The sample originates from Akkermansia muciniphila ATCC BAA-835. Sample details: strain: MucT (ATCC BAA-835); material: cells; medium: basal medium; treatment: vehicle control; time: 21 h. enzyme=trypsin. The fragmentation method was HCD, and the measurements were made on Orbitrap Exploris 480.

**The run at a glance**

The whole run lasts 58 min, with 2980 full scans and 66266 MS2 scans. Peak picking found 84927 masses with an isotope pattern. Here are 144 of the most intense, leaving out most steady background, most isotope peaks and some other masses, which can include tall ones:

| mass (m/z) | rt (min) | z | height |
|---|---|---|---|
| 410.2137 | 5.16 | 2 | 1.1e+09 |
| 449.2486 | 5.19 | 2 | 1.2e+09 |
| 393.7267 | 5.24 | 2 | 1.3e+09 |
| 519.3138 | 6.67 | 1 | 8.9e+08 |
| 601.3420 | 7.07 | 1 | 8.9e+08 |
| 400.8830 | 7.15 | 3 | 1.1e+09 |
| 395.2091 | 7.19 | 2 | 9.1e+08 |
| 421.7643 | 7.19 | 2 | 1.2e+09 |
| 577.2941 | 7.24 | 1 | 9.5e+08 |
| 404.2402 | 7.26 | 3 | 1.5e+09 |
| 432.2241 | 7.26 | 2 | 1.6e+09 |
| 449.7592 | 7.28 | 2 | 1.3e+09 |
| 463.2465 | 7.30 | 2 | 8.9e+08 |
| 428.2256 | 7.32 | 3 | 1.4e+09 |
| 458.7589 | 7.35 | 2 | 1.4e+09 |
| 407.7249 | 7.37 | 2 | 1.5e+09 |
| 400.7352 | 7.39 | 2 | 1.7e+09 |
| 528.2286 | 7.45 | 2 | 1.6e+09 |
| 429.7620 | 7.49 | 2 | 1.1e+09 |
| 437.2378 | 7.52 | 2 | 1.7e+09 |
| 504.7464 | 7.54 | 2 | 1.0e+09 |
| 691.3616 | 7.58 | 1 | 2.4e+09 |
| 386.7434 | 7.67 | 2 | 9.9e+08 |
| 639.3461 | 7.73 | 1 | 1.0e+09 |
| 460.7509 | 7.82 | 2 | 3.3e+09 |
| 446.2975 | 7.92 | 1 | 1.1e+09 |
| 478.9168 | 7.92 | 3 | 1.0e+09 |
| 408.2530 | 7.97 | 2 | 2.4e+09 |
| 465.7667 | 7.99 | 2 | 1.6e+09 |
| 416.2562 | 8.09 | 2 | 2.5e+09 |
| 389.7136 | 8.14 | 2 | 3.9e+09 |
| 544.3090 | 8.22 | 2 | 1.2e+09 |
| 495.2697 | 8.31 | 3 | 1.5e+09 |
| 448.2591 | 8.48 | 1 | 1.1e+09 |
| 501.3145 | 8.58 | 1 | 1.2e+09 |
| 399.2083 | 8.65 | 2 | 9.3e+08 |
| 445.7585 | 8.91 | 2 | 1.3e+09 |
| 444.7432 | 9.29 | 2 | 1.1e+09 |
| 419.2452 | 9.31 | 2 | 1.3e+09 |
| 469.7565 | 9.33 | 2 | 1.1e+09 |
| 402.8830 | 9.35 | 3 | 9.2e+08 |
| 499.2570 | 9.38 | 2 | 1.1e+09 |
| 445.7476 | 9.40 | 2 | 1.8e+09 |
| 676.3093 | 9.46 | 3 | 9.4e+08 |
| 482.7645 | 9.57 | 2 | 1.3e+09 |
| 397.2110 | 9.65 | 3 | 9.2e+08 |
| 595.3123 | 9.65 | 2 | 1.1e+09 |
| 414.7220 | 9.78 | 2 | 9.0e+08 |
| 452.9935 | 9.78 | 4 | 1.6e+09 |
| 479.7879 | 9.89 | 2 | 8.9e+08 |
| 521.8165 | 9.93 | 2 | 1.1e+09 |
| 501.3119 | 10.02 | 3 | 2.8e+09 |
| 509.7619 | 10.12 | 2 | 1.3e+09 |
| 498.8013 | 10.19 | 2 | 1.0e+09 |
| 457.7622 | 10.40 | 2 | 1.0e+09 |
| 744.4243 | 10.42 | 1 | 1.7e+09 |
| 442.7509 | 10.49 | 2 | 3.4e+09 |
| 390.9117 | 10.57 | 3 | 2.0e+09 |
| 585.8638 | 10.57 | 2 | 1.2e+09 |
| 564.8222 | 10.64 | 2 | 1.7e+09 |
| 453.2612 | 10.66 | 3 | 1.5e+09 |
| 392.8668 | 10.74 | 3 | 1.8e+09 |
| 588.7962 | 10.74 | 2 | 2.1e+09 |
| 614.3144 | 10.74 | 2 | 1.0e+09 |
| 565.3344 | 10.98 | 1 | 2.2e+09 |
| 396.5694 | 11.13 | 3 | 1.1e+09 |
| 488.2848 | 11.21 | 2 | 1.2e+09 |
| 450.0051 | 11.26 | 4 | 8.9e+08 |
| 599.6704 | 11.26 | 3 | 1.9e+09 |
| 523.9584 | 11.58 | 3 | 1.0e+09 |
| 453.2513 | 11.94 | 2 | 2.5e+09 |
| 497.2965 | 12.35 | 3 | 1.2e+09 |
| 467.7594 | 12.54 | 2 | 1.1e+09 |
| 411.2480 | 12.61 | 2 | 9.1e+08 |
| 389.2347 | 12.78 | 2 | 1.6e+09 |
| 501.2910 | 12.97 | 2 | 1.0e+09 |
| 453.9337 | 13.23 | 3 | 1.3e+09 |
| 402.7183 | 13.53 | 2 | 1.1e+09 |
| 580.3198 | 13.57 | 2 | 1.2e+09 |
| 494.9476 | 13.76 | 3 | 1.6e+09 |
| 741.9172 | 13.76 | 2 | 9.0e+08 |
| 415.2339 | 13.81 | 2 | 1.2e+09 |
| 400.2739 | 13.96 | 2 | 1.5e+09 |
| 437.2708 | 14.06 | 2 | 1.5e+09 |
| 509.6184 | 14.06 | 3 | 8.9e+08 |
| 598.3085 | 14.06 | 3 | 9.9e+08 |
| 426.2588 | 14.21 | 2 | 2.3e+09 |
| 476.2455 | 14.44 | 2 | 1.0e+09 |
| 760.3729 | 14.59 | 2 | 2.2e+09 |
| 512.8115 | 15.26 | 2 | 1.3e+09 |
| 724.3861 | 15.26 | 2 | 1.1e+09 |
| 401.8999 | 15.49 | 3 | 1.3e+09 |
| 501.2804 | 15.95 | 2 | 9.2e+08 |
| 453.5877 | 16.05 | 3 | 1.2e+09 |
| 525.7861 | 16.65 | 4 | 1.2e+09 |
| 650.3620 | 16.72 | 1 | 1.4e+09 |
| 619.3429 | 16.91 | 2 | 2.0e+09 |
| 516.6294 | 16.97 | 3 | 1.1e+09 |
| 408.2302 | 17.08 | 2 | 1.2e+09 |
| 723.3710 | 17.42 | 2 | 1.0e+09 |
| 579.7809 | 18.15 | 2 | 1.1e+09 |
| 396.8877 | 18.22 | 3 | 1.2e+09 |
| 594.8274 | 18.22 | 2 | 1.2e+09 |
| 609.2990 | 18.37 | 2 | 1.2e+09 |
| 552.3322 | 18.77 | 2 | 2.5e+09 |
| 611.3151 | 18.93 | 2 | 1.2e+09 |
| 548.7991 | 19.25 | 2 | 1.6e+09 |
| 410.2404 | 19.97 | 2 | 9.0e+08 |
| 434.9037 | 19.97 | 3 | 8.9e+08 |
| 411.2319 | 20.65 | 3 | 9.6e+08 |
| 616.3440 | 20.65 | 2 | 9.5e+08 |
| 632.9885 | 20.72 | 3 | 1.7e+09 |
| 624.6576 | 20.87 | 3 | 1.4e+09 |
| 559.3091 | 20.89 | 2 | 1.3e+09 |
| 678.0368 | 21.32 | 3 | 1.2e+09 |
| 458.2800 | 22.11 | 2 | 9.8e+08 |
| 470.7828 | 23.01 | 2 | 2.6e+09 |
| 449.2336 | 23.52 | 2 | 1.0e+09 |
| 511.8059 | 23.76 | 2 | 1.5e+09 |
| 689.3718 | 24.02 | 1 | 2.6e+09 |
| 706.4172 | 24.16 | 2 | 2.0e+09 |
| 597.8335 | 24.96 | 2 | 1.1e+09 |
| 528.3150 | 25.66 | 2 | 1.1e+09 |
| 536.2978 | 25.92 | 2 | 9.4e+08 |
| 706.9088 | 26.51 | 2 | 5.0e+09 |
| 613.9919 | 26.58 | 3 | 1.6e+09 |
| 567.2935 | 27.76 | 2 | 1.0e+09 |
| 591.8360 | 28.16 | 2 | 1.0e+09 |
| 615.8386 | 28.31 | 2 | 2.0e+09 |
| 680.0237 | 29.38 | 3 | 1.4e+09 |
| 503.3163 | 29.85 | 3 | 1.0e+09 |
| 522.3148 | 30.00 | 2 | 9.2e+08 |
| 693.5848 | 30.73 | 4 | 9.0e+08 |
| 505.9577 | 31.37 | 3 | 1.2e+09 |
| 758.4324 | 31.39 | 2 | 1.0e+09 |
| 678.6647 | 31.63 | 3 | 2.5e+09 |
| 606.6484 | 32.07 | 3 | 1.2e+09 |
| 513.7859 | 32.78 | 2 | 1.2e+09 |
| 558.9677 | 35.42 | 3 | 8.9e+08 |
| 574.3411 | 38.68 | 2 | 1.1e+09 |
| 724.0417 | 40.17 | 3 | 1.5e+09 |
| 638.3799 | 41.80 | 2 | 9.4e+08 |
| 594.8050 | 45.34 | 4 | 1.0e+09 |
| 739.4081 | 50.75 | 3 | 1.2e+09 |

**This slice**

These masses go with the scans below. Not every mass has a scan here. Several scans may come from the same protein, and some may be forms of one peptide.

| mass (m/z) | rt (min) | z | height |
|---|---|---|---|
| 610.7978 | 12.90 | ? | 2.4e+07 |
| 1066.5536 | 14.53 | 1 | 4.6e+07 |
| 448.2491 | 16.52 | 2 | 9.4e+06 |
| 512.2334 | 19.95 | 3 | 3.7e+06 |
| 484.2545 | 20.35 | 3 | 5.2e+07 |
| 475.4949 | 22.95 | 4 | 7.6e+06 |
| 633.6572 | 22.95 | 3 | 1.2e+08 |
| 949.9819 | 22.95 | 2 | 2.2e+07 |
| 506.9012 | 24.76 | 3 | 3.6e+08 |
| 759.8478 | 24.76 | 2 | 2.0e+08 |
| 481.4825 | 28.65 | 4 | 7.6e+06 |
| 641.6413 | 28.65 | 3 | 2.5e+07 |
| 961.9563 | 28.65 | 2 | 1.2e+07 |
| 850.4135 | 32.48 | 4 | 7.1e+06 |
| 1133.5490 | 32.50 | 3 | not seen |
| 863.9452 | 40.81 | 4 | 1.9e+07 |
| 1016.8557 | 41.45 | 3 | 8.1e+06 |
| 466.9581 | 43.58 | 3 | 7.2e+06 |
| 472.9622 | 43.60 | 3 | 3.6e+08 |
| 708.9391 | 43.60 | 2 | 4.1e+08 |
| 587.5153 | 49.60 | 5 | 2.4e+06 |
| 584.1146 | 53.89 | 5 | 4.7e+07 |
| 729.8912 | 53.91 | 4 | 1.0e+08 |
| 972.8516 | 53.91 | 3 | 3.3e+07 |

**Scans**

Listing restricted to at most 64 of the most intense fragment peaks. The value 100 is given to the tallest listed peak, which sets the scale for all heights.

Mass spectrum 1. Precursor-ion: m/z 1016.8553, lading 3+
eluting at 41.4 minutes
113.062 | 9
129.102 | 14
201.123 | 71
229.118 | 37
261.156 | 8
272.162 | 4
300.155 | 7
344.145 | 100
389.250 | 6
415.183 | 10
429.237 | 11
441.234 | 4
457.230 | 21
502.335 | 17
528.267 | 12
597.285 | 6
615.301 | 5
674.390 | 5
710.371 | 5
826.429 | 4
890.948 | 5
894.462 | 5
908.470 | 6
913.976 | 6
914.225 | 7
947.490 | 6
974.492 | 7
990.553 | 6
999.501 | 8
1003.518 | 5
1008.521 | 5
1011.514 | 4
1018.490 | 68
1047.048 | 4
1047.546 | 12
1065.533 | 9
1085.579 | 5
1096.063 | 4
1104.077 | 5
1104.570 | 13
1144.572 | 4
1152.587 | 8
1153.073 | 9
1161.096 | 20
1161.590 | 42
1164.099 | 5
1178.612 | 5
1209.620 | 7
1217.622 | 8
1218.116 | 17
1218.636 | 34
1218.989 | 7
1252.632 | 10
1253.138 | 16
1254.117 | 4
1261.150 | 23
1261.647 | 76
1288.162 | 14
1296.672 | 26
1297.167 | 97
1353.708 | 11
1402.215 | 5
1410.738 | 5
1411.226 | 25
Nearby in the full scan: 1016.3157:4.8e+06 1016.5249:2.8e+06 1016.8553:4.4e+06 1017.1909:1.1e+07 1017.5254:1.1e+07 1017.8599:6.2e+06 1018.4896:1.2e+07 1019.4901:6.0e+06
Top hit: DIDIASLNNSLIERGMQLGNGYGDLKNK
Certainty: 0.99
From: Alanine--glyoxylate transaminase (Amuc_0703, B2UQ05)
Marked peaks: 261.16 y2 +NK, 389.25 y3 +K, 502.34 y4 +L, 674.39 y6 +GD, 894.46 y8 +GY, 1008.52 y9 +N, 1065.53 y10 +G, 1178.61 y11 +L, 1003.52 y18 2+, 1047.05 y19 2+ +S, 1104.08 y20 2+ +N, 1161.10 y21 2+ +N, 1217.62 y22 2+ +L, 1261.15 y23 2+ +S, 1296.67 y24 2+ +A, 1410.74 y26 2+ +DI, 229.12 b2 +DI, 344.15 b3 +D, 457.23 b4 +I, 528.27 b5 +A, 615.30 b6 +S, 129.10 y1-H2O, 1161.59 y11-NH3, 1152.59 y21-NH3 2+, 1288.16 y24-NH3 2+, 1402.22 y26-NH3 2+, 597.29 b6-H2O, 710.37 b7-H2O, 1252.63 b12-NH3, 201.12 a2, 429.24 a4, 272.16 IAS internal, 300.16 DIA internal, 1218.12 y22 2+ 13C

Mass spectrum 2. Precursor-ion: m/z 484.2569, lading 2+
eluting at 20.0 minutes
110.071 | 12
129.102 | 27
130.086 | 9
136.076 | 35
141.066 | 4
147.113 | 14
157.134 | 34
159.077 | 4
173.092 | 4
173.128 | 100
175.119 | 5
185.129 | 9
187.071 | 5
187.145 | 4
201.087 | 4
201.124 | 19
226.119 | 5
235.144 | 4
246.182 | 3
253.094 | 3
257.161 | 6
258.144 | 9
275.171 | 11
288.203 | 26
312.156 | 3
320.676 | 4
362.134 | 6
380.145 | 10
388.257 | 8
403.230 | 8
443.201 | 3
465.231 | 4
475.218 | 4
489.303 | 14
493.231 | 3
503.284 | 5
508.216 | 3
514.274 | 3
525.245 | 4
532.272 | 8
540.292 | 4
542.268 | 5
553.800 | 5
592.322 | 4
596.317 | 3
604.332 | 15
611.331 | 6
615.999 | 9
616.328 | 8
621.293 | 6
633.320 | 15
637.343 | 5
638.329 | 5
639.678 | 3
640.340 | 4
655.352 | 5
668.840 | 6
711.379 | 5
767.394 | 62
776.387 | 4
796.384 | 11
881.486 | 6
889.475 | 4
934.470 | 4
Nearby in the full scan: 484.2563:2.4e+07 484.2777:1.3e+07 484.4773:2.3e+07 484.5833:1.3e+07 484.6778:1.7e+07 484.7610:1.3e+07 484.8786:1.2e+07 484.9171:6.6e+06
Top hit: SIYDTIQK
Certainty: 0.90
From: Alanine--glyoxylate transaminase (Amuc_0703, B2UQ05)
Marked peaks: 147.11 y1 +K, 275.17 y2 +Q, 388.26 y3 +I, 489.30 y4 +T, 604.33 y5 +D, 767.39 y6 +Y, 201.12 b2 +SI, 129.10 y1-H2O, 130.09 y1-NH3, 257.16 y2-H2O, 258.14 y2-NH3, 173.13 a2, 362.13 YDT-H2O internal, 380.15 YDT internal, 493.23 IYDT internal, 136.08 immonium Y
Probable second peptide in the scan: NDGRVIYTEDLR/3 at m/z 484.25, with 175.12 y1, 288.20 y2, 403.23 y3, 443.20 b4, 532.27 y4, 542.27 b5, 633.32 y5, 655.35 b6, 796.38 y6

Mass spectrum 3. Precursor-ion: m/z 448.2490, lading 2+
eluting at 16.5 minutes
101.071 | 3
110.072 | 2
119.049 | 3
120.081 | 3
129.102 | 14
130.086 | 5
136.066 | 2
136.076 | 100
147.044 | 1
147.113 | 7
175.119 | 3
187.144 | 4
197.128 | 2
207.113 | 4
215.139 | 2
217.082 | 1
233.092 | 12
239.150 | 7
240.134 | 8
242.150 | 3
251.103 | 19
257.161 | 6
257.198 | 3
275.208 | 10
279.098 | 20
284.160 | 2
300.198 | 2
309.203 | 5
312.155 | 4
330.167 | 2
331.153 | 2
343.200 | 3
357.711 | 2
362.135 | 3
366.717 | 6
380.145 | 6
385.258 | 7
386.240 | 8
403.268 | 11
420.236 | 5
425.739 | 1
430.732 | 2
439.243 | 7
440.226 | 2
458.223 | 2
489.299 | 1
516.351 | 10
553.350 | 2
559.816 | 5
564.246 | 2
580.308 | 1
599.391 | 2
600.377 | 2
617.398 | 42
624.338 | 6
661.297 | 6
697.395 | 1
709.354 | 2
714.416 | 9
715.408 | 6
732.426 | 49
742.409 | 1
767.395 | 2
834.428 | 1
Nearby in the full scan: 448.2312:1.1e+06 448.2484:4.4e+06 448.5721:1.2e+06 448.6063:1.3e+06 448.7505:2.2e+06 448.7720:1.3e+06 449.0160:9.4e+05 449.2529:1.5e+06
Top hit: YDTIQKK
Certainty: 0.99
From: Alanine--glyoxylate transaminase (Amuc_0703, B2UQ05)
Marked peaks: 147.11 y1 +K, 275.21 y2 +K, 403.27 y3 +Q, 516.35 y4 +I, 617.40 y5 +T, 309.20 y5 2+, 732.43 y6 +D, 366.72 y6 2+, 279.10 b2 +YD, 380.15 b3 +T, 129.10 y1-H2O, 130.09 y1-NH3, 257.20 y2-H2O, 385.26 y3-H2O, 386.24 y3-NH3, 599.39 y5-H2O, 600.38 y5-NH3, 300.20 y5-H2O 2+, 714.42 y6-H2O, 357.71 y6-H2O 2+, 362.14 b3-H2O, 251.10 a2, 439.24 precursor-H2O 2+, 187.14 TI-CO internal, 197.13 TI-H2O internal, 215.14 TI internal, 217.08 DT internal, 242.15 IQ internal, 257.16 QK internal, 312.16 DTI-H2O internal, 330.17 DTI internal, 343.20 TIQ internal, 458.22 DTIQ internal, 101.07 immonium Q, 136.08 immonium Y

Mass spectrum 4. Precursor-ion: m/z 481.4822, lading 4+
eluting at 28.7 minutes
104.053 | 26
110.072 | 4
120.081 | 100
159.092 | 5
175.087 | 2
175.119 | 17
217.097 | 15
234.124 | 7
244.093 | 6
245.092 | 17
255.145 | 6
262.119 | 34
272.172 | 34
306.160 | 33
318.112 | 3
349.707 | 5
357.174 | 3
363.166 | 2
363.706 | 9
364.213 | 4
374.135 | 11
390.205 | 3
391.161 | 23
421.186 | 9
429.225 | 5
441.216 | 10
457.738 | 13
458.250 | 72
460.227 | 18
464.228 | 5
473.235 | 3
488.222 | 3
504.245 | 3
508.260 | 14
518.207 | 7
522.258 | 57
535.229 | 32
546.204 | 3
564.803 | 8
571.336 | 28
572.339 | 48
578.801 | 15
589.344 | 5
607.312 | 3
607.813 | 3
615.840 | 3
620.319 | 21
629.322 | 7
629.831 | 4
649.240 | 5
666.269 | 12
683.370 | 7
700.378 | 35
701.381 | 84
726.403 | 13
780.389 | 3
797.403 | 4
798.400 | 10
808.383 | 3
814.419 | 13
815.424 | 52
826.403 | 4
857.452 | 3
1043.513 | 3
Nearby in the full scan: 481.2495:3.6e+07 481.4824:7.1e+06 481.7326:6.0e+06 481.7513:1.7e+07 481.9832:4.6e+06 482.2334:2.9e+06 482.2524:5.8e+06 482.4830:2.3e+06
Top hit: TFRIAHMGELTMNDMR
Certainty: 0.99
From: Alanine--glyoxylate transaminase (Amuc_0703, B2UQ05)
Marked peaks: 175.12 y1 +R, 306.16 y2 +M, 421.19 y3 +D, 535.23 y4 +N, 666.27 y5 +M, 589.34 b5, 726.40 b6 +H, 363.71 b6 2+, 857.45 b7 +M, 429.23 b7 2+, 457.74 b8 2+ +G, 1043.51 b9 +E, 522.26 b9 2+, 578.80 b10 2+ +L, 629.32 b11 2+ +T, 518.21 y4-NH3, 649.24 y5-NH3, 571.34 b5-H2O, 620.32 b11-H2O 2+, 318.11 MGE internal, 104.05 immonium M, 110.07 immonium H, 120.08 immonium F
Probable second peptide in the scan: FNEIWPR/2 at m/z 481.25, with 262.12 b2, 272.17 y2, 391.16 b3, 458.25 y3, 504.25 b4, 700.38 y5, 814.42 y6

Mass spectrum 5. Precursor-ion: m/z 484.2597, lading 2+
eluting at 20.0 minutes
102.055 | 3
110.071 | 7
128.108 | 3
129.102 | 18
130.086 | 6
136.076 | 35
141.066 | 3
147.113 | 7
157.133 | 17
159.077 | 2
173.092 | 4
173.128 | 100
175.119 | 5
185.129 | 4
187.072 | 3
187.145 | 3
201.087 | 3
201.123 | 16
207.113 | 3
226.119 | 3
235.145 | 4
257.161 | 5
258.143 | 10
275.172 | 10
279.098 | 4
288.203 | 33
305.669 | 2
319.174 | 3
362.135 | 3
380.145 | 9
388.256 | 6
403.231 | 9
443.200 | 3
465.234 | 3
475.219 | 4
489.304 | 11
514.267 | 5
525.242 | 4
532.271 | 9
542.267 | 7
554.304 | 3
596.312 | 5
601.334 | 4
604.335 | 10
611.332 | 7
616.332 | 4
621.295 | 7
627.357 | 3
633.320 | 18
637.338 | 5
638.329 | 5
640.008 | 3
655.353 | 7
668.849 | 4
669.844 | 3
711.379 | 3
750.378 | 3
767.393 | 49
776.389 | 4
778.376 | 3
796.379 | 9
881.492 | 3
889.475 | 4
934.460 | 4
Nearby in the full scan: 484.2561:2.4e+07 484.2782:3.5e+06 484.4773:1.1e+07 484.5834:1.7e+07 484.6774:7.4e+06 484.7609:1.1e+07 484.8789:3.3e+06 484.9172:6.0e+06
Same precursor as scan 2 and at about the same time. Recurring here: that scan's b2, y1, y2, y3, y4, y5 and y6.
Top hit: SIYDTIQK
Certainty: 0.99
From: Alanine--glyoxylate transaminase (Amuc_0703, B2UQ05)
Marked peaks: 147.11 y1 +K, 275.17 y2 +Q, 388.26 y3 +I, 489.30 y4 +T, 604.34 y5 +D, 767.39 y6 +Y, 201.12 b2 +SI, 129.10 y1-H2O, 130.09 y1-NH3, 257.16 y2-H2O, 258.14 y2-NH3, 173.13 a2, 279.10 YD internal, 362.14 YDT-H2O internal, 380.15 YDT internal, 136.08 immonium Y
Probable second peptide in the scan: NDGRVIYTEDLR/3 at m/z 484.25, with 175.12 y1, 288.20 y2, 403.23 y3, 443.20 b4, 532.27 y4, 542.27 b5, 633.32 y5, 655.35 b6, 796.38 y6

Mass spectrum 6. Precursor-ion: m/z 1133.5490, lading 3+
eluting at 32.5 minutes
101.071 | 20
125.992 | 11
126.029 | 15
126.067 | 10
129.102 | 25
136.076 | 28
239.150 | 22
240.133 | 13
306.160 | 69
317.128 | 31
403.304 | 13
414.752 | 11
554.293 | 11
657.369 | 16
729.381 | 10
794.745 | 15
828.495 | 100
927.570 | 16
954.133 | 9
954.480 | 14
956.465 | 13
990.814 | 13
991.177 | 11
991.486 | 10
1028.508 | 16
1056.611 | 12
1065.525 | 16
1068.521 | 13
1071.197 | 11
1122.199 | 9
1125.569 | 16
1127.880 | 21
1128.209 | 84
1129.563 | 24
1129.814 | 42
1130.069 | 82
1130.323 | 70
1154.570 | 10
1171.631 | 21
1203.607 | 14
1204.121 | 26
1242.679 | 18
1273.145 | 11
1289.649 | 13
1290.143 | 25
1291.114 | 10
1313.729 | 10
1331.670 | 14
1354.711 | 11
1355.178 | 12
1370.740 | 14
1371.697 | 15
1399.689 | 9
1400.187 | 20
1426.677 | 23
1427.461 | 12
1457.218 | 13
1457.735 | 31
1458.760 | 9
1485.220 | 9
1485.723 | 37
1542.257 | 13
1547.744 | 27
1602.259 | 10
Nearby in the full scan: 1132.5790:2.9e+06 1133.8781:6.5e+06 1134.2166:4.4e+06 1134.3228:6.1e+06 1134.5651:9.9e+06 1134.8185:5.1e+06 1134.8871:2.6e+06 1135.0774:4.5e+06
Top hit: GMQLGNGYGDLKNKTFRIAHMGELTMNDMR
Certainty: 0.60
Other candidates: another sequence or form (confidence 0.40)
From: Alanine--glyoxylate transaminase (Amuc_0703, B2UQ05), if the peptide is right
Marked peaks: 306.16 y2 +MR, 1203.61 y20 2+, 1289.65 y22 2+ +GD, 1399.69 y24 2+ +GY, 1485.22 y26 2+ +GN, 317.13 b3 +GMQ, 1127.88 precursor-NH3 3+, 101.07 immonium Q, 136.08 immonium Y, 1290.14 y22 2+ 13C, 1400.19 y24 2+ 13C

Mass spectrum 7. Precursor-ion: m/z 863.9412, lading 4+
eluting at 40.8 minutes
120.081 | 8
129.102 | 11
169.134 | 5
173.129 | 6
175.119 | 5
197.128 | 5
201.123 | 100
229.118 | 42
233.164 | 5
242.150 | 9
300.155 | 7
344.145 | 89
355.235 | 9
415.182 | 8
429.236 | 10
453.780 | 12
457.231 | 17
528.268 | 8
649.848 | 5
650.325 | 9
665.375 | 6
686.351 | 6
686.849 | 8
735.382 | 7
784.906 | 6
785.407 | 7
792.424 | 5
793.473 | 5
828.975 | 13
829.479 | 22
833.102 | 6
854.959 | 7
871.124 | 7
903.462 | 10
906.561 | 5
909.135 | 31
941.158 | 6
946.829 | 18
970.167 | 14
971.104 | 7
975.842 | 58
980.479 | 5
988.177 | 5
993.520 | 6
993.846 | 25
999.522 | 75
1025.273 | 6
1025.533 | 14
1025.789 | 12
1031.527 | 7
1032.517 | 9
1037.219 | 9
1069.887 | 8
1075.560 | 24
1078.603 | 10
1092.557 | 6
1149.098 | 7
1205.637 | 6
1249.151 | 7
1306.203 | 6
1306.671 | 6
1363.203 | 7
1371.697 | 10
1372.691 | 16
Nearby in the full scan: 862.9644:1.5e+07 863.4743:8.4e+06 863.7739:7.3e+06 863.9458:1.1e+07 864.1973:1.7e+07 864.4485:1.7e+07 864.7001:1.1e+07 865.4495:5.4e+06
Relative to scan 1, the neutral mass is about 404.19 Da heavier. The peaks in common include that scan's b2, b3, b4 and b5. Shifted by that mass, divided by the ion's charge: scan 1's y6 to 1078.60 (y9 here), y18 2+ to 1205.64 (y21 2+ here), y19 2+ to 1249.15 (y22 2+ here), y21 2+ to 1363.20 (y24 2+ here).
Top hit: DIDIASLNNSLIERGMQLGNGYGDLKNKTFR
Certainty: 0.90
From: Alanine--glyoxylate transaminase (Amuc_0703, B2UQ05)
Marked peaks: 175.12 y1 +R, 665.38 y5, 793.47 y6 +K, 906.56 y7 +L, 453.78 y7 2+, 1078.60 y9 +GD, 649.85 y11 2+ +GY, 735.38 y13 2+ +GN, 1092.56 y19 2+, 1149.10 y20 2+ +I, 1205.64 y21 2+ +L, 1249.15 y22 2+ +S, 833.10 y22 3+, 871.12 y23 3+ +N, 1363.20 y24 2+ +N, 909.14 y24 3+, 946.83 y25 3+ +L, 975.84 y26 3+ +S, 999.52 y27 3+ +A, 1037.22 y28 3+ +I, 1075.56 y29 3+ +D, 229.12 b2 +DI, 344.15 b3 +D, 457.23 b4 +I, 528.27 b5 +A, 201.12 a2, 429.24 a4, 242.15 QL internal, 300.16 DIA internal, 120.08 immonium F

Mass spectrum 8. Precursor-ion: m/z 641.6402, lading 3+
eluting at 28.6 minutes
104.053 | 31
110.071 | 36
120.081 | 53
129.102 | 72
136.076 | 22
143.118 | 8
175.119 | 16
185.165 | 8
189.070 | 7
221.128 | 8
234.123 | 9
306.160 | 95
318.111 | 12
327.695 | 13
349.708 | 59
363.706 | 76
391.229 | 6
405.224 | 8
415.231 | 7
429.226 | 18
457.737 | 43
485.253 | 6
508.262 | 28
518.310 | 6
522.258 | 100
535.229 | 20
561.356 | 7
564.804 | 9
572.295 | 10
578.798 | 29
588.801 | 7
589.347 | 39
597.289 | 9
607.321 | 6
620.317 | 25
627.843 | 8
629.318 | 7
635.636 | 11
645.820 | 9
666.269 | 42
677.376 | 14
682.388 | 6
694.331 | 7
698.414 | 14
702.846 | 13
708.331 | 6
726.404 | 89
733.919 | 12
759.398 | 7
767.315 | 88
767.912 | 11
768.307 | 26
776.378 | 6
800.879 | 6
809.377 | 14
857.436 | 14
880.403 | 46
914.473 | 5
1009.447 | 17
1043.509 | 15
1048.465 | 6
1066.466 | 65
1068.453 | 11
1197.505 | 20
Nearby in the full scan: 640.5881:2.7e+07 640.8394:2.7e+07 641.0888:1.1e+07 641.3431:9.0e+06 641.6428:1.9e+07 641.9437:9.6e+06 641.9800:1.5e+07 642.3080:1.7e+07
Same neutral mass as scan 4, in a different charge state and at about the same time. Shared peaks include scan 4's b9, b9 2+, b10 2+, b11 2+, y1, y2, y4 and y5.
Top hit: TFRIAHMGELTMNDMR
Certainty: 0.99
From: Alanine--glyoxylate transaminase (Amuc_0703, B2UQ05)
Marked peaks: 175.12 y1 +R, 306.16 y2 +M, 535.23 y4 +ND, 666.27 y5 +M, 767.32 y6 +T, 880.40 y7 +L, 1009.45 y8 +E, 1066.47 y9 +G, 1197.51 y10 +M, 405.22 b3 +TFR, 518.31 b4 +I, 589.35 b5 +A, 726.40 b6 +H, 363.71 b6 2+, 857.44 b7 +M, 429.23 b7 2+, 914.47 b8 +G, 457.74 b8 2+, 1043.51 b9 +E, 522.26 b9 2+, 578.80 b10 2+ +L, 629.32 b11 2+ +T, 809.38 b14 2+ +MND, 1048.47 y9-H2O, 620.32 b11-H2O 2+, 221.13 a2, 698.41 a6, 635.64 precursor-H2O 3+, 189.07 MG internal, 318.11 MGE internal, 104.05 immonium M, 110.07 immonium H, 120.08 immonium F

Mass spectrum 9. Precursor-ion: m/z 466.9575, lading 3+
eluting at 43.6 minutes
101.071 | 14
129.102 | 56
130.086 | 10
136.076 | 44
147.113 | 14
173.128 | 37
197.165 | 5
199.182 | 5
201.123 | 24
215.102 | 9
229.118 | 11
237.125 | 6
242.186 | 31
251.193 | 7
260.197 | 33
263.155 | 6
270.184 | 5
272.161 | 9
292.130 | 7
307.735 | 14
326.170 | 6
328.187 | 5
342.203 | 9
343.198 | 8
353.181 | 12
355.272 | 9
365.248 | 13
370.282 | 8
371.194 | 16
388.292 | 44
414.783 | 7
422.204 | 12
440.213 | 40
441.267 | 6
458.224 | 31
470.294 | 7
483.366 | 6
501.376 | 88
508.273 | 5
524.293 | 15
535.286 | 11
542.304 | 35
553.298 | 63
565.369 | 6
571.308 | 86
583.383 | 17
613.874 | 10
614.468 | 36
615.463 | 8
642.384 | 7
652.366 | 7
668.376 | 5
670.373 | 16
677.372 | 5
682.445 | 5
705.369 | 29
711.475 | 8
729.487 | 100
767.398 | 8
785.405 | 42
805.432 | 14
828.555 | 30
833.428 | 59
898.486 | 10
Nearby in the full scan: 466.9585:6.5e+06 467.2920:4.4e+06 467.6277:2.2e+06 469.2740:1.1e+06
Top hit: SIT[Dehydrated]SSIVDILKLK
Certainty: 0.45
Other candidates: SITS[Dehydrated]SIVDILKLK (confidence 0.30); SITSS[Dehydrated]IVDILKLK (confidence 0.10)
From: Alanine--glyoxylate transaminase (Amuc_0703, B2UQ05)
Marked peaks, assuming the first: 147.11 y1 +K, 260.20 y2 +L, 388.29 y3 +K, 501.38 y4 +L, 251.19 y4 2+, 614.47 y5 +I, 307.74 y5 2+, 729.49 y6 +D, 365.25 y6 2+, 828.56 y7 +V, 414.78 y7 2+, 201.12 b2 +SI, 371.19 b4 +T[Dehydrated]S, 458.22 b5 +S, 571.31 b6 +I, 670.37 b7 +V, 785.41 b8 +D, 898.49 b9 +I, 129.10 y1-H2O, 130.09 y1-NH3, 242.19 y2-H2O, 370.28 y3-H2O, 483.37 y4-H2O, 711.48 y6-H2O, 353.18 b4-H2O, 440.21 b5-H2O, 553.30 b6-H2O, 652.37 b7-H2O, 767.40 b8-H2O, 173.13 a2, 343.20 a4, 642.38 a7, 215.10 VD internal, 229.12 DI internal, 328.19 IVD internal, 342.20 DIL internal, 355.27 ILK internal, 470.29 DILK internal

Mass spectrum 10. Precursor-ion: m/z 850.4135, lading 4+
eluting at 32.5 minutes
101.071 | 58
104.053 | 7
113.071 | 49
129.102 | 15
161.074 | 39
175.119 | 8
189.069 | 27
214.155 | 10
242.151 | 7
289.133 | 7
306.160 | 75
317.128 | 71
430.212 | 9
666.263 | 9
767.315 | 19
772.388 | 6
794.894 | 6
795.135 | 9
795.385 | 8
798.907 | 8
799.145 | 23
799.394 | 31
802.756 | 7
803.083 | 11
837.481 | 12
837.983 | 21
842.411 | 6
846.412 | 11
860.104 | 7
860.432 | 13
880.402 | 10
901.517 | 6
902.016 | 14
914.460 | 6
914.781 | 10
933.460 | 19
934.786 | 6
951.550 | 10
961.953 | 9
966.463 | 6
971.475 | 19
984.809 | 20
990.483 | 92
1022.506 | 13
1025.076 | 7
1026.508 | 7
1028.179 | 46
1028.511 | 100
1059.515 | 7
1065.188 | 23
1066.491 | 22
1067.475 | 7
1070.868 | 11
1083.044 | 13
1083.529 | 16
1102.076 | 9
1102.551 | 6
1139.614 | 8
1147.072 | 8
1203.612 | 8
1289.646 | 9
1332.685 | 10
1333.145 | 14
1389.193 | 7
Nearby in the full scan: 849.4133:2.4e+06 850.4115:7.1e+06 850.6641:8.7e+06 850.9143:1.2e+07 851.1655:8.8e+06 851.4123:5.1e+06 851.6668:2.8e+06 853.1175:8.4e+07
Relative to scan 4, the neutral mass is about 1475.73 Da heavier. Shared peaks include that scan's y1, y2 and y5.
Top hit: GMQLGNGYGDLKNKTFRIAHMGELTMNDMR
Certainty: 0.99
From: Alanine--glyoxylate transaminase (Amuc_0703, B2UQ05)
Marked peaks: 175.12 y1 +R, 306.16 y2 +M, 666.26 y5 +MND, 767.32 y6 +T, 880.40 y7 +L, 961.95 y16 2+, 1083.04 y18 2+ +NK, 1147.07 y19 2+ +K, 1203.61 y20 2+ +L, 802.76 y20 3+, 1289.65 y22 2+ +GD, 860.10 y22 3+, 914.46 y23 3+ +Y, 933.46 y24 3+ +G, 971.48 y25 3+ +N, 990.48 y26 3+ +G, 1028.18 y27 3+ +L, 1070.87 y28 3+ +Q, 189.07 b2 +GM, 317.13 b3 +Q, 430.21 b4 +L, 161.07 a2, 289.13 a3, 214.16 QL-CO internal, 242.15 QL internal, 101.07 immonium Q, 104.05 immonium M, 860.43 y22 3+ 13C, 1028.51 y27 3+ 13C

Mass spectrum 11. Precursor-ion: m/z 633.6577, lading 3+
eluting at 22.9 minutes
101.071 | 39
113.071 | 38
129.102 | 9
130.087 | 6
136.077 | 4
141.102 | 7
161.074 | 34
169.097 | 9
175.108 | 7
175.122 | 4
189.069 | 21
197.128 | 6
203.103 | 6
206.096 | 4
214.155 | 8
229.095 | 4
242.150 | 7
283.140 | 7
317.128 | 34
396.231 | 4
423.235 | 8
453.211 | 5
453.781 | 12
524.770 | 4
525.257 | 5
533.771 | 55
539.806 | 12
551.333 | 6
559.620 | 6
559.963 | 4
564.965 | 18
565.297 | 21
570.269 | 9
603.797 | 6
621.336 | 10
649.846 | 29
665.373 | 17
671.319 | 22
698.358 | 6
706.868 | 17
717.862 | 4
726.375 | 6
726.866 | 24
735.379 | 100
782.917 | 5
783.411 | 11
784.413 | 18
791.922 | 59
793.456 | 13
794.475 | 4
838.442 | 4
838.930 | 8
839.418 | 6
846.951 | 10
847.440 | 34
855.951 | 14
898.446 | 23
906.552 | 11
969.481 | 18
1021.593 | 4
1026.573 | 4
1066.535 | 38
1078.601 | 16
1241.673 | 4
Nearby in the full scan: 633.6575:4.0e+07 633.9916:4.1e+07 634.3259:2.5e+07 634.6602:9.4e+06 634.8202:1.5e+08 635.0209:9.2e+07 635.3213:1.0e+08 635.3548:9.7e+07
Relative to scan 10, the neutral mass is about 1499.67 Da lighter. Shared peaks include that scan's b2 and b3. Shifted by that mass, divided by the ion's charge: that scan's y20 2+ to 453.78 (y7 2+ here), y22 2+ to 539.81 (y9 2+ here).
Top hit: GMQLGNGYGDLKNKTFR
Certainty: 0.99
From: Alanine--glyoxylate transaminase (Amuc_0703, B2UQ05)
Marked peaks: 423.24 y3 +TFR, 551.33 y4 +K, 665.37 y5 +N, 906.55 y7 +LK, 453.78 y7 2+, 1078.60 y9 +GD, 539.81 y9 2+, 1241.67 y10 +Y, 621.34 y10 2+, 649.85 y11 2+ +G, 706.87 y12 2+ +N, 735.38 y13 2+ +G, 791.92 y14 2+ +L, 855.95 y15 2+ +Q, 189.07 b2 +GM, 317.13 b3 +Q, 698.36 y12-NH3 2+, 726.38 y13-H2O 2+, 726.87 y13-NH3 2+, 782.92 y14-H2O 2+, 783.41 y14-NH3 2+, 846.95 y15-H2O 2+, 847.44 y15-NH3 2+, 161.07 a2, 214.16 QL-CO internal, 229.10 GNG internal, 242.15 QL internal, 101.07 immonium Q, 136.08 immonium Y

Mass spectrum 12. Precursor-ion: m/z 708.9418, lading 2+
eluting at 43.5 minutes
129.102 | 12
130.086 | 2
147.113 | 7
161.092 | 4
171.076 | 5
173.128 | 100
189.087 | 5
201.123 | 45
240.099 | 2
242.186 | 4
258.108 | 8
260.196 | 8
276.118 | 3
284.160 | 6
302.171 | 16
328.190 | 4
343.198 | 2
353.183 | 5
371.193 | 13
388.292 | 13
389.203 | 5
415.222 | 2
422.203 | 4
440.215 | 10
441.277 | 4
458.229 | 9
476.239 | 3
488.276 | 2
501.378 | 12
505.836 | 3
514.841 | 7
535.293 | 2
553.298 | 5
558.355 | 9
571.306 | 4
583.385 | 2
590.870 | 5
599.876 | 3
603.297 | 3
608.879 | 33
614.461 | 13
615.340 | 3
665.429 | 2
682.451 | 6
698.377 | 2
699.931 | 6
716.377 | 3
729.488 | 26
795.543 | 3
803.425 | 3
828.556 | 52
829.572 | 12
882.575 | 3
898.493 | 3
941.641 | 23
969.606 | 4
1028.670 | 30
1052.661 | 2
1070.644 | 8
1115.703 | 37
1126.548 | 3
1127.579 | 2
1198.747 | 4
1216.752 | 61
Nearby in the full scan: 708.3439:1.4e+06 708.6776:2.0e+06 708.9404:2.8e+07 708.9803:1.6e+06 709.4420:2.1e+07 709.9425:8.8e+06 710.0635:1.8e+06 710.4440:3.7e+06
Top hit: SITSSIVDILKLK
Certainty: 0.99
From: Alanine--glyoxylate transaminase (Amuc_0703, B2UQ05)
Marked peaks: 147.11 y1 +K, 260.20 y2 +L, 388.29 y3 +K, 501.38 y4 +L, 614.46 y5 +I, 729.49 y6 +D, 828.56 y7 +V, 941.64 y8 +I, 1028.67 y9 +S, 514.84 y9 2+, 1115.70 y10 +S, 558.36 y10 2+, 1216.75 y11 +T, 608.88 y11 2+, 201.12 b2 +SI, 302.17 b3 +T, 389.20 b4 +S, 476.24 b5 +S, 129.10 y1-H2O, 130.09 y1-NH3, 242.19 y2-H2O, 505.84 y9-H2O 2+, 1198.75 y11-H2O, 599.88 y11-H2O 2+, 284.16 b3-H2O, 371.19 b4-H2O, 458.23 b5-H2O, 571.31 b6-H2O, 898.49 b9-H2O, 173.13 a2, 699.93 precursor-H2O 2+, 161.09 TS-CO internal, 171.08 TS-H2O internal, 189.09 TS internal, 258.11 TSS-H2O internal, 276.12 TSS internal, 328.19 IVD internal, 415.22 SIVD internal

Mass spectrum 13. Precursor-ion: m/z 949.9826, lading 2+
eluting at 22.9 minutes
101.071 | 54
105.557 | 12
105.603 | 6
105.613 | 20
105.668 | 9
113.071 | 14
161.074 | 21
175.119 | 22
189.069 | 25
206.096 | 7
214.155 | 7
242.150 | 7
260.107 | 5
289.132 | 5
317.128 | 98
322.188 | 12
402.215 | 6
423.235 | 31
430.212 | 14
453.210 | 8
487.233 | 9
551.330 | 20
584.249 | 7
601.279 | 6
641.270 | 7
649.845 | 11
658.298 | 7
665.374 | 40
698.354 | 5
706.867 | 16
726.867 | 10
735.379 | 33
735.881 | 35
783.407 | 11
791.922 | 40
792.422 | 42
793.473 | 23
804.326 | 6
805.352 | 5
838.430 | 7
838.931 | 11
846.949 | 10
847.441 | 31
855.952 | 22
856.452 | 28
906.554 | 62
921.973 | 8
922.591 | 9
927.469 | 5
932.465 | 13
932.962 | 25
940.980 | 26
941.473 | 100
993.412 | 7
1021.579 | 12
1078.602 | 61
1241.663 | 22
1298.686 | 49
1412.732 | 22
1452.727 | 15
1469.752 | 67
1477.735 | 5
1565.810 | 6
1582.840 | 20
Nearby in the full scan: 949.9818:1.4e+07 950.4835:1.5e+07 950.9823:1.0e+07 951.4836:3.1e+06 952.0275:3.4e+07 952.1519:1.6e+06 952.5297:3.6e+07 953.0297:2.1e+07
The same neutral mass as scan 11, in a different charge state and at about the same time. The peaks in common include scan 11's y7, y9, y10, y11 2+, y12 2+, y13 2+, y14 2+ and y15 2+.
Top hit: GMQLGNGYGDLKNKTFR
Certainty: 0.99
From: Alanine--glyoxylate transaminase (Amuc_0703, B2UQ05)
Marked peaks: 175.12 y1 +R, 322.19 y2 +F, 423.24 y3 +T, 551.33 y4 +K, 665.37 y5 +N, 793.47 y6 +K, 906.55 y7 +L, 1021.58 y8 +D, 1078.60 y9 +G, 1241.66 y10 +Y, 1298.69 y11 +G, 649.85 y11 2+, 1412.73 y12 +N, 706.87 y12 2+, 1469.75 y13 +G, 735.38 y13 2+, 1582.84 y14 +L, 791.92 y14 2+, 855.95 y15 2+ +Q, 189.07 b2 +GM, 317.13 b3 +Q, 430.21 b4 +L, 487.23 b5 +G, 601.28 b6 +N, 658.30 b7 +G, 993.41 b10 +YGD, 698.35 y12-NH3 2+, 1452.73 y13-NH3, 726.87 y13-NH3 2+, 1565.81 y14-NH3, 783.41 y14-NH3 2+, 846.95 y15-H2O 2+, 847.44 y15-NH3 2+, 584.25 b6-NH3, 641.27 b7-NH3, 161.07 a2, 289.13 a3, 402.22 a4, 940.98 precursor-H2O 2+, 941.47 precursor-NH3 2+, 214.16 QL-CO internal, 242.15 QL internal, 260.11 MQ internal, 101.07 immonium Q, 735.88 y13 2+ 13C, 792.42 y14 2+ 13C, 856.45 y15 2+ 13C

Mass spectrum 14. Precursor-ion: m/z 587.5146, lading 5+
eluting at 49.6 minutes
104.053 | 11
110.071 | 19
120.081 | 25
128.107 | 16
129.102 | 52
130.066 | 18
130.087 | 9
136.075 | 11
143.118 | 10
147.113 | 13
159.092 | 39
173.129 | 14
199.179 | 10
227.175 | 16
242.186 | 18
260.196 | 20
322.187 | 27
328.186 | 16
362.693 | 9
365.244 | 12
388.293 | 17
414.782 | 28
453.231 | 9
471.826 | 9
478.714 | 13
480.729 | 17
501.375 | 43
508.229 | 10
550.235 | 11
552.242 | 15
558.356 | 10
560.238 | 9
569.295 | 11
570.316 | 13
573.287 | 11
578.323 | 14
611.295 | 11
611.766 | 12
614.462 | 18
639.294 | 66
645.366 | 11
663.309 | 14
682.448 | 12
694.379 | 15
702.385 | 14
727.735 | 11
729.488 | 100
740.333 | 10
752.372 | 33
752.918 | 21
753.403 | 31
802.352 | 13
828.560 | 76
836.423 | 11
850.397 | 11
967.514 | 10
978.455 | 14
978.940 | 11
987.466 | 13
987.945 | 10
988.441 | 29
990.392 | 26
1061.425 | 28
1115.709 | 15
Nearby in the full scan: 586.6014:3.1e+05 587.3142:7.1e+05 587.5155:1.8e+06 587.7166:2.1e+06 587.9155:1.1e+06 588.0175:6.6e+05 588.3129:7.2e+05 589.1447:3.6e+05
Top hit: IAHMGELTM[Oxidation]NDMRSITSSIVDILKLK as its M+1 isotope
Certainty: 0.50
Other candidates: IAHMGELTM[Oxidation]DDMRSITSSIVDILKLK (confidence 0.20); IAHMGELTMDDM[Oxidation]RSITSSIVDILKLK (confidence 0.15)
From: Alanine--glyoxylate transaminase (Amuc_0703, B2UQ05), if the peptide is right
Marked peaks, assuming the first: 147.11 y1 +K, 260.20 y2 +L, 388.29 y3 +K, 501.38 y4 +L, 614.46 y5 +I, 729.49 y6 +D, 365.24 y6 2+, 828.56 y7 +V, 414.78 y7 2+, 1115.71 y10 +SSI, 558.36 y10 2+, 727.74 y19 3+, 322.19 b3 +IAH, 453.23 b4 +M, 639.29 b6 +GE, 752.37 b7 +L, 802.35 b14 2+, 129.10 y1-H2O, 130.09 y1-NH3, 242.19 y2-H2O, 850.40 b15-NH3 2+, 987.47 b18-H2O 2+, 987.95 b18-NH3 2+, 611.30 a6, 199.18 IL-CO internal, 227.18 IL internal, 328.19 IVD internal, 104.05 immonium M, 110.07 immonium H, 988.44 b18-NH3 2+ 13C

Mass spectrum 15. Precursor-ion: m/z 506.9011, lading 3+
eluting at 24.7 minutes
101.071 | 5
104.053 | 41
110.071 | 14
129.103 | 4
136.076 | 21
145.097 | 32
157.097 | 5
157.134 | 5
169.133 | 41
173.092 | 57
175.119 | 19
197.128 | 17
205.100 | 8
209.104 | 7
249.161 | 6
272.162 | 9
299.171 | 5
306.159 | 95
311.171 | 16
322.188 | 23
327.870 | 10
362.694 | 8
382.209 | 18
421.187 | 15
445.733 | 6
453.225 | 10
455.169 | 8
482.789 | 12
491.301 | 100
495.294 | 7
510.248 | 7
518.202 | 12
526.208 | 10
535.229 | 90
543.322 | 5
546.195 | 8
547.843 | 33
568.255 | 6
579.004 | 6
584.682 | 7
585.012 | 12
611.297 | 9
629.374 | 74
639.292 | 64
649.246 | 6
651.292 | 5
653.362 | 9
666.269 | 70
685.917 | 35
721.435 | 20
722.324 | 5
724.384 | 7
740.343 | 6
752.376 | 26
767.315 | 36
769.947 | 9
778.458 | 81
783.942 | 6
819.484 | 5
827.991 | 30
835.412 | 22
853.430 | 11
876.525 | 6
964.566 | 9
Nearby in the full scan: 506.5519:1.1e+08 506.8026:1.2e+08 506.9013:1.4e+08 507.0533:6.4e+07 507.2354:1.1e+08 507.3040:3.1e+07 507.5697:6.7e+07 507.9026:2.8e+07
Compared with scan 8, this peptide measures about 404.22 Da lighter. Shared peaks include scan 8's y1, y2, y4, y5 and y6. Shifted by that mass: that scan's b6 to 322.19 (b3 here), b7 to 453.23 (b4 here), b8 to 510.25 (b5 here), b9 to 639.29 (b6 here).
Top hit: IAHMGELTMNDMR
Certainty: 0.99
From: Alanine--glyoxylate transaminase (Amuc_0703, B2UQ05)
Marked peaks: 175.12 y1 +R, 306.16 y2 +M, 421.19 y3 +D, 535.23 y4 +N, 666.27 y5 +M, 767.32 y6 +T, 322.19 b3 +IAH, 453.23 b4 +M, 510.25 b5 +G, 639.29 b6 +E, 752.38 b7 +L, 853.43 b8 +T, 518.20 y4-NH3, 649.25 y5-NH3, 835.41 b8-H2O, 157.13 a2, 611.30 a6, 724.38 a7, 209.10 AH internal, 455.17 HMGE internal, 104.05 immonium M, 110.07 immonium H

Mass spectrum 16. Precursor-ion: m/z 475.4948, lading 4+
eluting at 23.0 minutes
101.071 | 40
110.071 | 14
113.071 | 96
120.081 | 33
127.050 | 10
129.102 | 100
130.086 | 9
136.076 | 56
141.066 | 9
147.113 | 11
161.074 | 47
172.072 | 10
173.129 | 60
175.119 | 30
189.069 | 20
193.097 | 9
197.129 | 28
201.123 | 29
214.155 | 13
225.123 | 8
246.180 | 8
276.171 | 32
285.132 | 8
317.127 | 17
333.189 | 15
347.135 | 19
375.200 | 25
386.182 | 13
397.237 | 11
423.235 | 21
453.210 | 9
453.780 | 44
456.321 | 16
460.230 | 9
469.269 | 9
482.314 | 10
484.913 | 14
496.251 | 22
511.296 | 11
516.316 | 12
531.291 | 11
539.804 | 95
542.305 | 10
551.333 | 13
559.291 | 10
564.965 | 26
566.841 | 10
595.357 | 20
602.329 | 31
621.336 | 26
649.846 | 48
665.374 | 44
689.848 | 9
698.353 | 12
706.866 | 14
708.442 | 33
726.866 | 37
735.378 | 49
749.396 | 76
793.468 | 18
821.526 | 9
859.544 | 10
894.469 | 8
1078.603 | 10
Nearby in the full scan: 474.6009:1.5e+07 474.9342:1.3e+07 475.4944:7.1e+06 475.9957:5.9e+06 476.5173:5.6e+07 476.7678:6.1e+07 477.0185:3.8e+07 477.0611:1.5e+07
The same neutral mass as scan 13, in a different charge state and at about the same time. Shared peaks include scan 13's y3, y4, y5, y6, y9, y11 2+, y12 2+ and y13 2+.
Top hit: GMQLGNGYGDLKNKTFR
Certainty: 0.99
From: Alanine--glyoxylate transaminase (Amuc_0703, B2UQ05)
Marked peaks: 175.12 y1 +R, 423.24 y3 +TF, 551.33 y4 +K, 276.17 y4 2+, 665.37 y5 +N, 333.19 y5 2+, 793.47 y6 +K, 397.24 y6 2+, 453.78 y7 2+ +L, 511.30 y8 2+ +D, 1078.60 y9 +G, 539.80 y9 2+, 621.34 y10 2+ +Y, 649.85 y11 2+ +G, 706.87 y12 2+ +N, 735.38 y13 2+ +G, 189.07 b2 +GM, 317.13 b3 +Q, 531.29 y9-NH3 2+, 698.35 y12-NH3 2+, 726.87 y13-NH3 2+, 161.07 a2, 172.07 GN internal, 101.07 immonium Q, 120.08 immonium F, 136.08 immonium Y

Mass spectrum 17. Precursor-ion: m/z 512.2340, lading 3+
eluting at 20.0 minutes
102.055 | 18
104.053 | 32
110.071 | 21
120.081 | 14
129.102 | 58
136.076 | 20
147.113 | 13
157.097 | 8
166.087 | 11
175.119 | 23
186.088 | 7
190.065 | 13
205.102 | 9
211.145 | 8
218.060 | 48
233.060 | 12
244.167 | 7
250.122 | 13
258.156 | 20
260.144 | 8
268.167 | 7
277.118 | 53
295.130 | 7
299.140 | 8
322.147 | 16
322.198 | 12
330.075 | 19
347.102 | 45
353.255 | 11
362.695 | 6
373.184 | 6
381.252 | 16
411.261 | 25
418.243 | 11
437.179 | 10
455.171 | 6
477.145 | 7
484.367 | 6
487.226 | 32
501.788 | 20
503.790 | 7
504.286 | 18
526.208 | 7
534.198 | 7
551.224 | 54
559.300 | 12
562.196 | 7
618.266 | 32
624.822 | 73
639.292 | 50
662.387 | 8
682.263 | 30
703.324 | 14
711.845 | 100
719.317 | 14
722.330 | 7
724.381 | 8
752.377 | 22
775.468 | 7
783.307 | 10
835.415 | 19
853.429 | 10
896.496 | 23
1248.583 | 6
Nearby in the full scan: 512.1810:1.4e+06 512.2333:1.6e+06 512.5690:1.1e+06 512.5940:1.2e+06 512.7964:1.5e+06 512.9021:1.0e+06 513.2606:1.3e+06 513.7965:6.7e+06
Against scan 15, the neutral mass is about 16.00 Da heavier. Shared peaks include that scan's b6, b7, b8 and y1. Moved by the same mass: that scan's y3 to 437.18, y4 to 551.22, y5 to 682.26, y6 to 783.31.
Top hit: IAHMGELTMNDM[Oxidation]R
Certainty: 0.99
From: Alanine--glyoxylate transaminase (Amuc_0703, B2UQ05)
Marked peaks: 175.12 y1 +R, 437.18 y3 +DM[Oxidation], 551.22 y4 +N, 682.26 y5 +M, 783.31 y6 +T, 639.29 b6, 752.38 b7 +L, 853.43 b8 +T, 258.16 y2-CH4SO, 373.18 y3-CH4SO, 487.23 y4-CH4SO, 534.20 y4-NH3, 618.27 y5-CH4SO, 719.32 y6-CH4SO, 835.42 b8-H2O, 724.38 a7, 455.17 HMGE internal, 102.06 immonium E, 104.05 immonium M, 110.07 immonium H

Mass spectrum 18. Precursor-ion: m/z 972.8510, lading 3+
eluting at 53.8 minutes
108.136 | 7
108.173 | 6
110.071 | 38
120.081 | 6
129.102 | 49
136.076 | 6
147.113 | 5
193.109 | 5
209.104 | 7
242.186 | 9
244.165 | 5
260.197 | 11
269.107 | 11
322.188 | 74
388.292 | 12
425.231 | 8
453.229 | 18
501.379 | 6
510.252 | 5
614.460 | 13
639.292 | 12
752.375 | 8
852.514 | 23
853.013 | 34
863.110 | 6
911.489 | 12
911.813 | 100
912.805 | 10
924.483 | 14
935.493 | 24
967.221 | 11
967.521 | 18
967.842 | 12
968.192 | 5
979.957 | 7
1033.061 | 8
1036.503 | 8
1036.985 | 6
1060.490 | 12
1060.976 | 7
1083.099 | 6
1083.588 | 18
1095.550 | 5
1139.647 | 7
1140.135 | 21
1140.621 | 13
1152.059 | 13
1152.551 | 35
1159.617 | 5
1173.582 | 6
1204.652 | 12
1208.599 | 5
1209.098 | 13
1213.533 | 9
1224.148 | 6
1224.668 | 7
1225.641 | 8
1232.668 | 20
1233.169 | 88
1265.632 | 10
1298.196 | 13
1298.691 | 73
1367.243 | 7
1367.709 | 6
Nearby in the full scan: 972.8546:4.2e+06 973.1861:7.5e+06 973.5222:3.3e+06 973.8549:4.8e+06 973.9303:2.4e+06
Compared with scan 15, this peptide measures about 1397.85 Da heavier. The peaks in common include scan 15's b3, b4, b5, b6 and b7.
Top hit: IAHMGELTMNDMRSITSSIVDILKLK
Certainty: 0.90
From: Alanine--glyoxylate transaminase (Amuc_0703, B2UQ05)
Marked peaks: 147.11 y1 +K, 260.20 y2 +L, 388.29 y3 +K, 501.38 y4 +L, 614.46 y5 +I, 852.51 y15 2+, 1083.10 y19 2+, 1139.65 y20 2+ +L, 1232.67 y22 2+ +GE, 1298.20 y23 2+ +M, 322.19 b3 +IAH, 453.23 b4 +M, 510.25 b5 +G, 639.29 b6 +E, 752.38 b7 +L, 1213.53 b11, 1152.06 b21 2+, 1208.60 b22 2+ +I, 129.10 y1-H2O, 242.19 y2-H2O, 1224.15 y22-NH3 2+, 979.96 b18-NH3 2+, 1036.50 b19-NH3 2+, 425.23 a4, 110.07 immonium H, 853.01 y15 2+ 13C, 1209.10 b22 2+ 13C

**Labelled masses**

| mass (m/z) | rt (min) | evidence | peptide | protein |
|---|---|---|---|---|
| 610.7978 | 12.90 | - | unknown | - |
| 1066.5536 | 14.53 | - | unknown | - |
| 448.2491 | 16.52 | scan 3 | YDTIQKK | Alanine--glyoxylate transaminase (B2UQ05) |
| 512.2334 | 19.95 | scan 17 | IAHMGELTMNDM[Oxidation]R | Alanine--glyoxylate transaminase (B2UQ05) |
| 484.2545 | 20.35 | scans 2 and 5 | SIYDTIQK | Alanine--glyoxylate transaminase (B2UQ05) |
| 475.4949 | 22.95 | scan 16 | GMQLGNGYGDLKNKTFR | Alanine--glyoxylate transaminase (B2UQ05) |
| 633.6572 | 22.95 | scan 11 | GMQLGNGYGDLKNKTFR | Alanine--glyoxylate transaminase (B2UQ05) |
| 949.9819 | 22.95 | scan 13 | GMQLGNGYGDLKNKTFR | Alanine--glyoxylate transaminase (B2UQ05) |
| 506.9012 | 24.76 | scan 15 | IAHMGELTMNDMR | Alanine--glyoxylate transaminase (B2UQ05) |
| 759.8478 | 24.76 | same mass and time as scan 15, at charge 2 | IAHMGELTMNDMR | Alanine--glyoxylate transaminase (B2UQ05) |
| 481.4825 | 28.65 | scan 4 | TFRIAHMGELTMNDMR | Alanine--glyoxylate transaminase (B2UQ05) |
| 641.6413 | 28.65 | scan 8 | TFRIAHMGELTMNDMR | Alanine--glyoxylate transaminase (B2UQ05) |
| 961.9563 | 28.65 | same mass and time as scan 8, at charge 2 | TFRIAHMGELTMNDMR | Alanine--glyoxylate transaminase (B2UQ05) |
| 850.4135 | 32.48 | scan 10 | GMQLGNGYGDLKNKTFRIAHMGELTMNDMR | Alanine--glyoxylate transaminase (B2UQ05) |
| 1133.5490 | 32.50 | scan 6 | GMQLGNGYGDLKNKTFRIAHMGELTMNDMR (uncertain) | Alanine--glyoxylate transaminase (B2UQ05), if the peptide is right |
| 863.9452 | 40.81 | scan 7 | DIDIASLNNSLIERGMQLGNGYGDLKNKTFR | Alanine--glyoxylate transaminase (B2UQ05) |
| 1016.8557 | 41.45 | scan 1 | DIDIASLNNSLIERGMQLGNGYGDLKNK | Alanine--glyoxylate transaminase (B2UQ05) |
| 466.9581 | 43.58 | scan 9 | SIT[Dehydrated]SSIVDILKLK (site uncertain) | Alanine--glyoxylate transaminase (B2UQ05) |
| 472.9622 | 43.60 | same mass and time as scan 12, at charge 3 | SITSSIVDILKLK | Alanine--glyoxylate transaminase (B2UQ05) |
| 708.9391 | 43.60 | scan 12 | SITSSIVDILKLK | Alanine--glyoxylate transaminase (B2UQ05) |
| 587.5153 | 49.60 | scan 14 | IAHMGELTM[Oxidation]NDMRSITSSIVDILKLK as its M+1 isotope (uncertain) | Alanine--glyoxylate transaminase (B2UQ05), if the peptide is right |
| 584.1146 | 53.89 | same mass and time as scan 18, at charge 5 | IAHMGELTMNDMRSITSSIVDILKLK | Alanine--glyoxylate transaminase (B2UQ05) |
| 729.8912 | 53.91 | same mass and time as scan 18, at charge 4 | IAHMGELTMNDMRSITSSIVDILKLK | Alanine--glyoxylate transaminase (B2UQ05) |
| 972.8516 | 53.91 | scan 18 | IAHMGELTMNDMRSITSSIVDILKLK | Alanine--glyoxylate transaminase (B2UQ05) |

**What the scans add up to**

- Scans 1, 2, 3, 4, 5, 7, 8, 9, 10, 11, 12, 13, 15, 16, 17 and 18: 10 peptides of Alanine--glyoxylate transaminase (Amuc_0703, B2UQ05). These scans cover residues 222-230 and 301-357 of its 357 residues. Scans 6 and 14 may belong here too.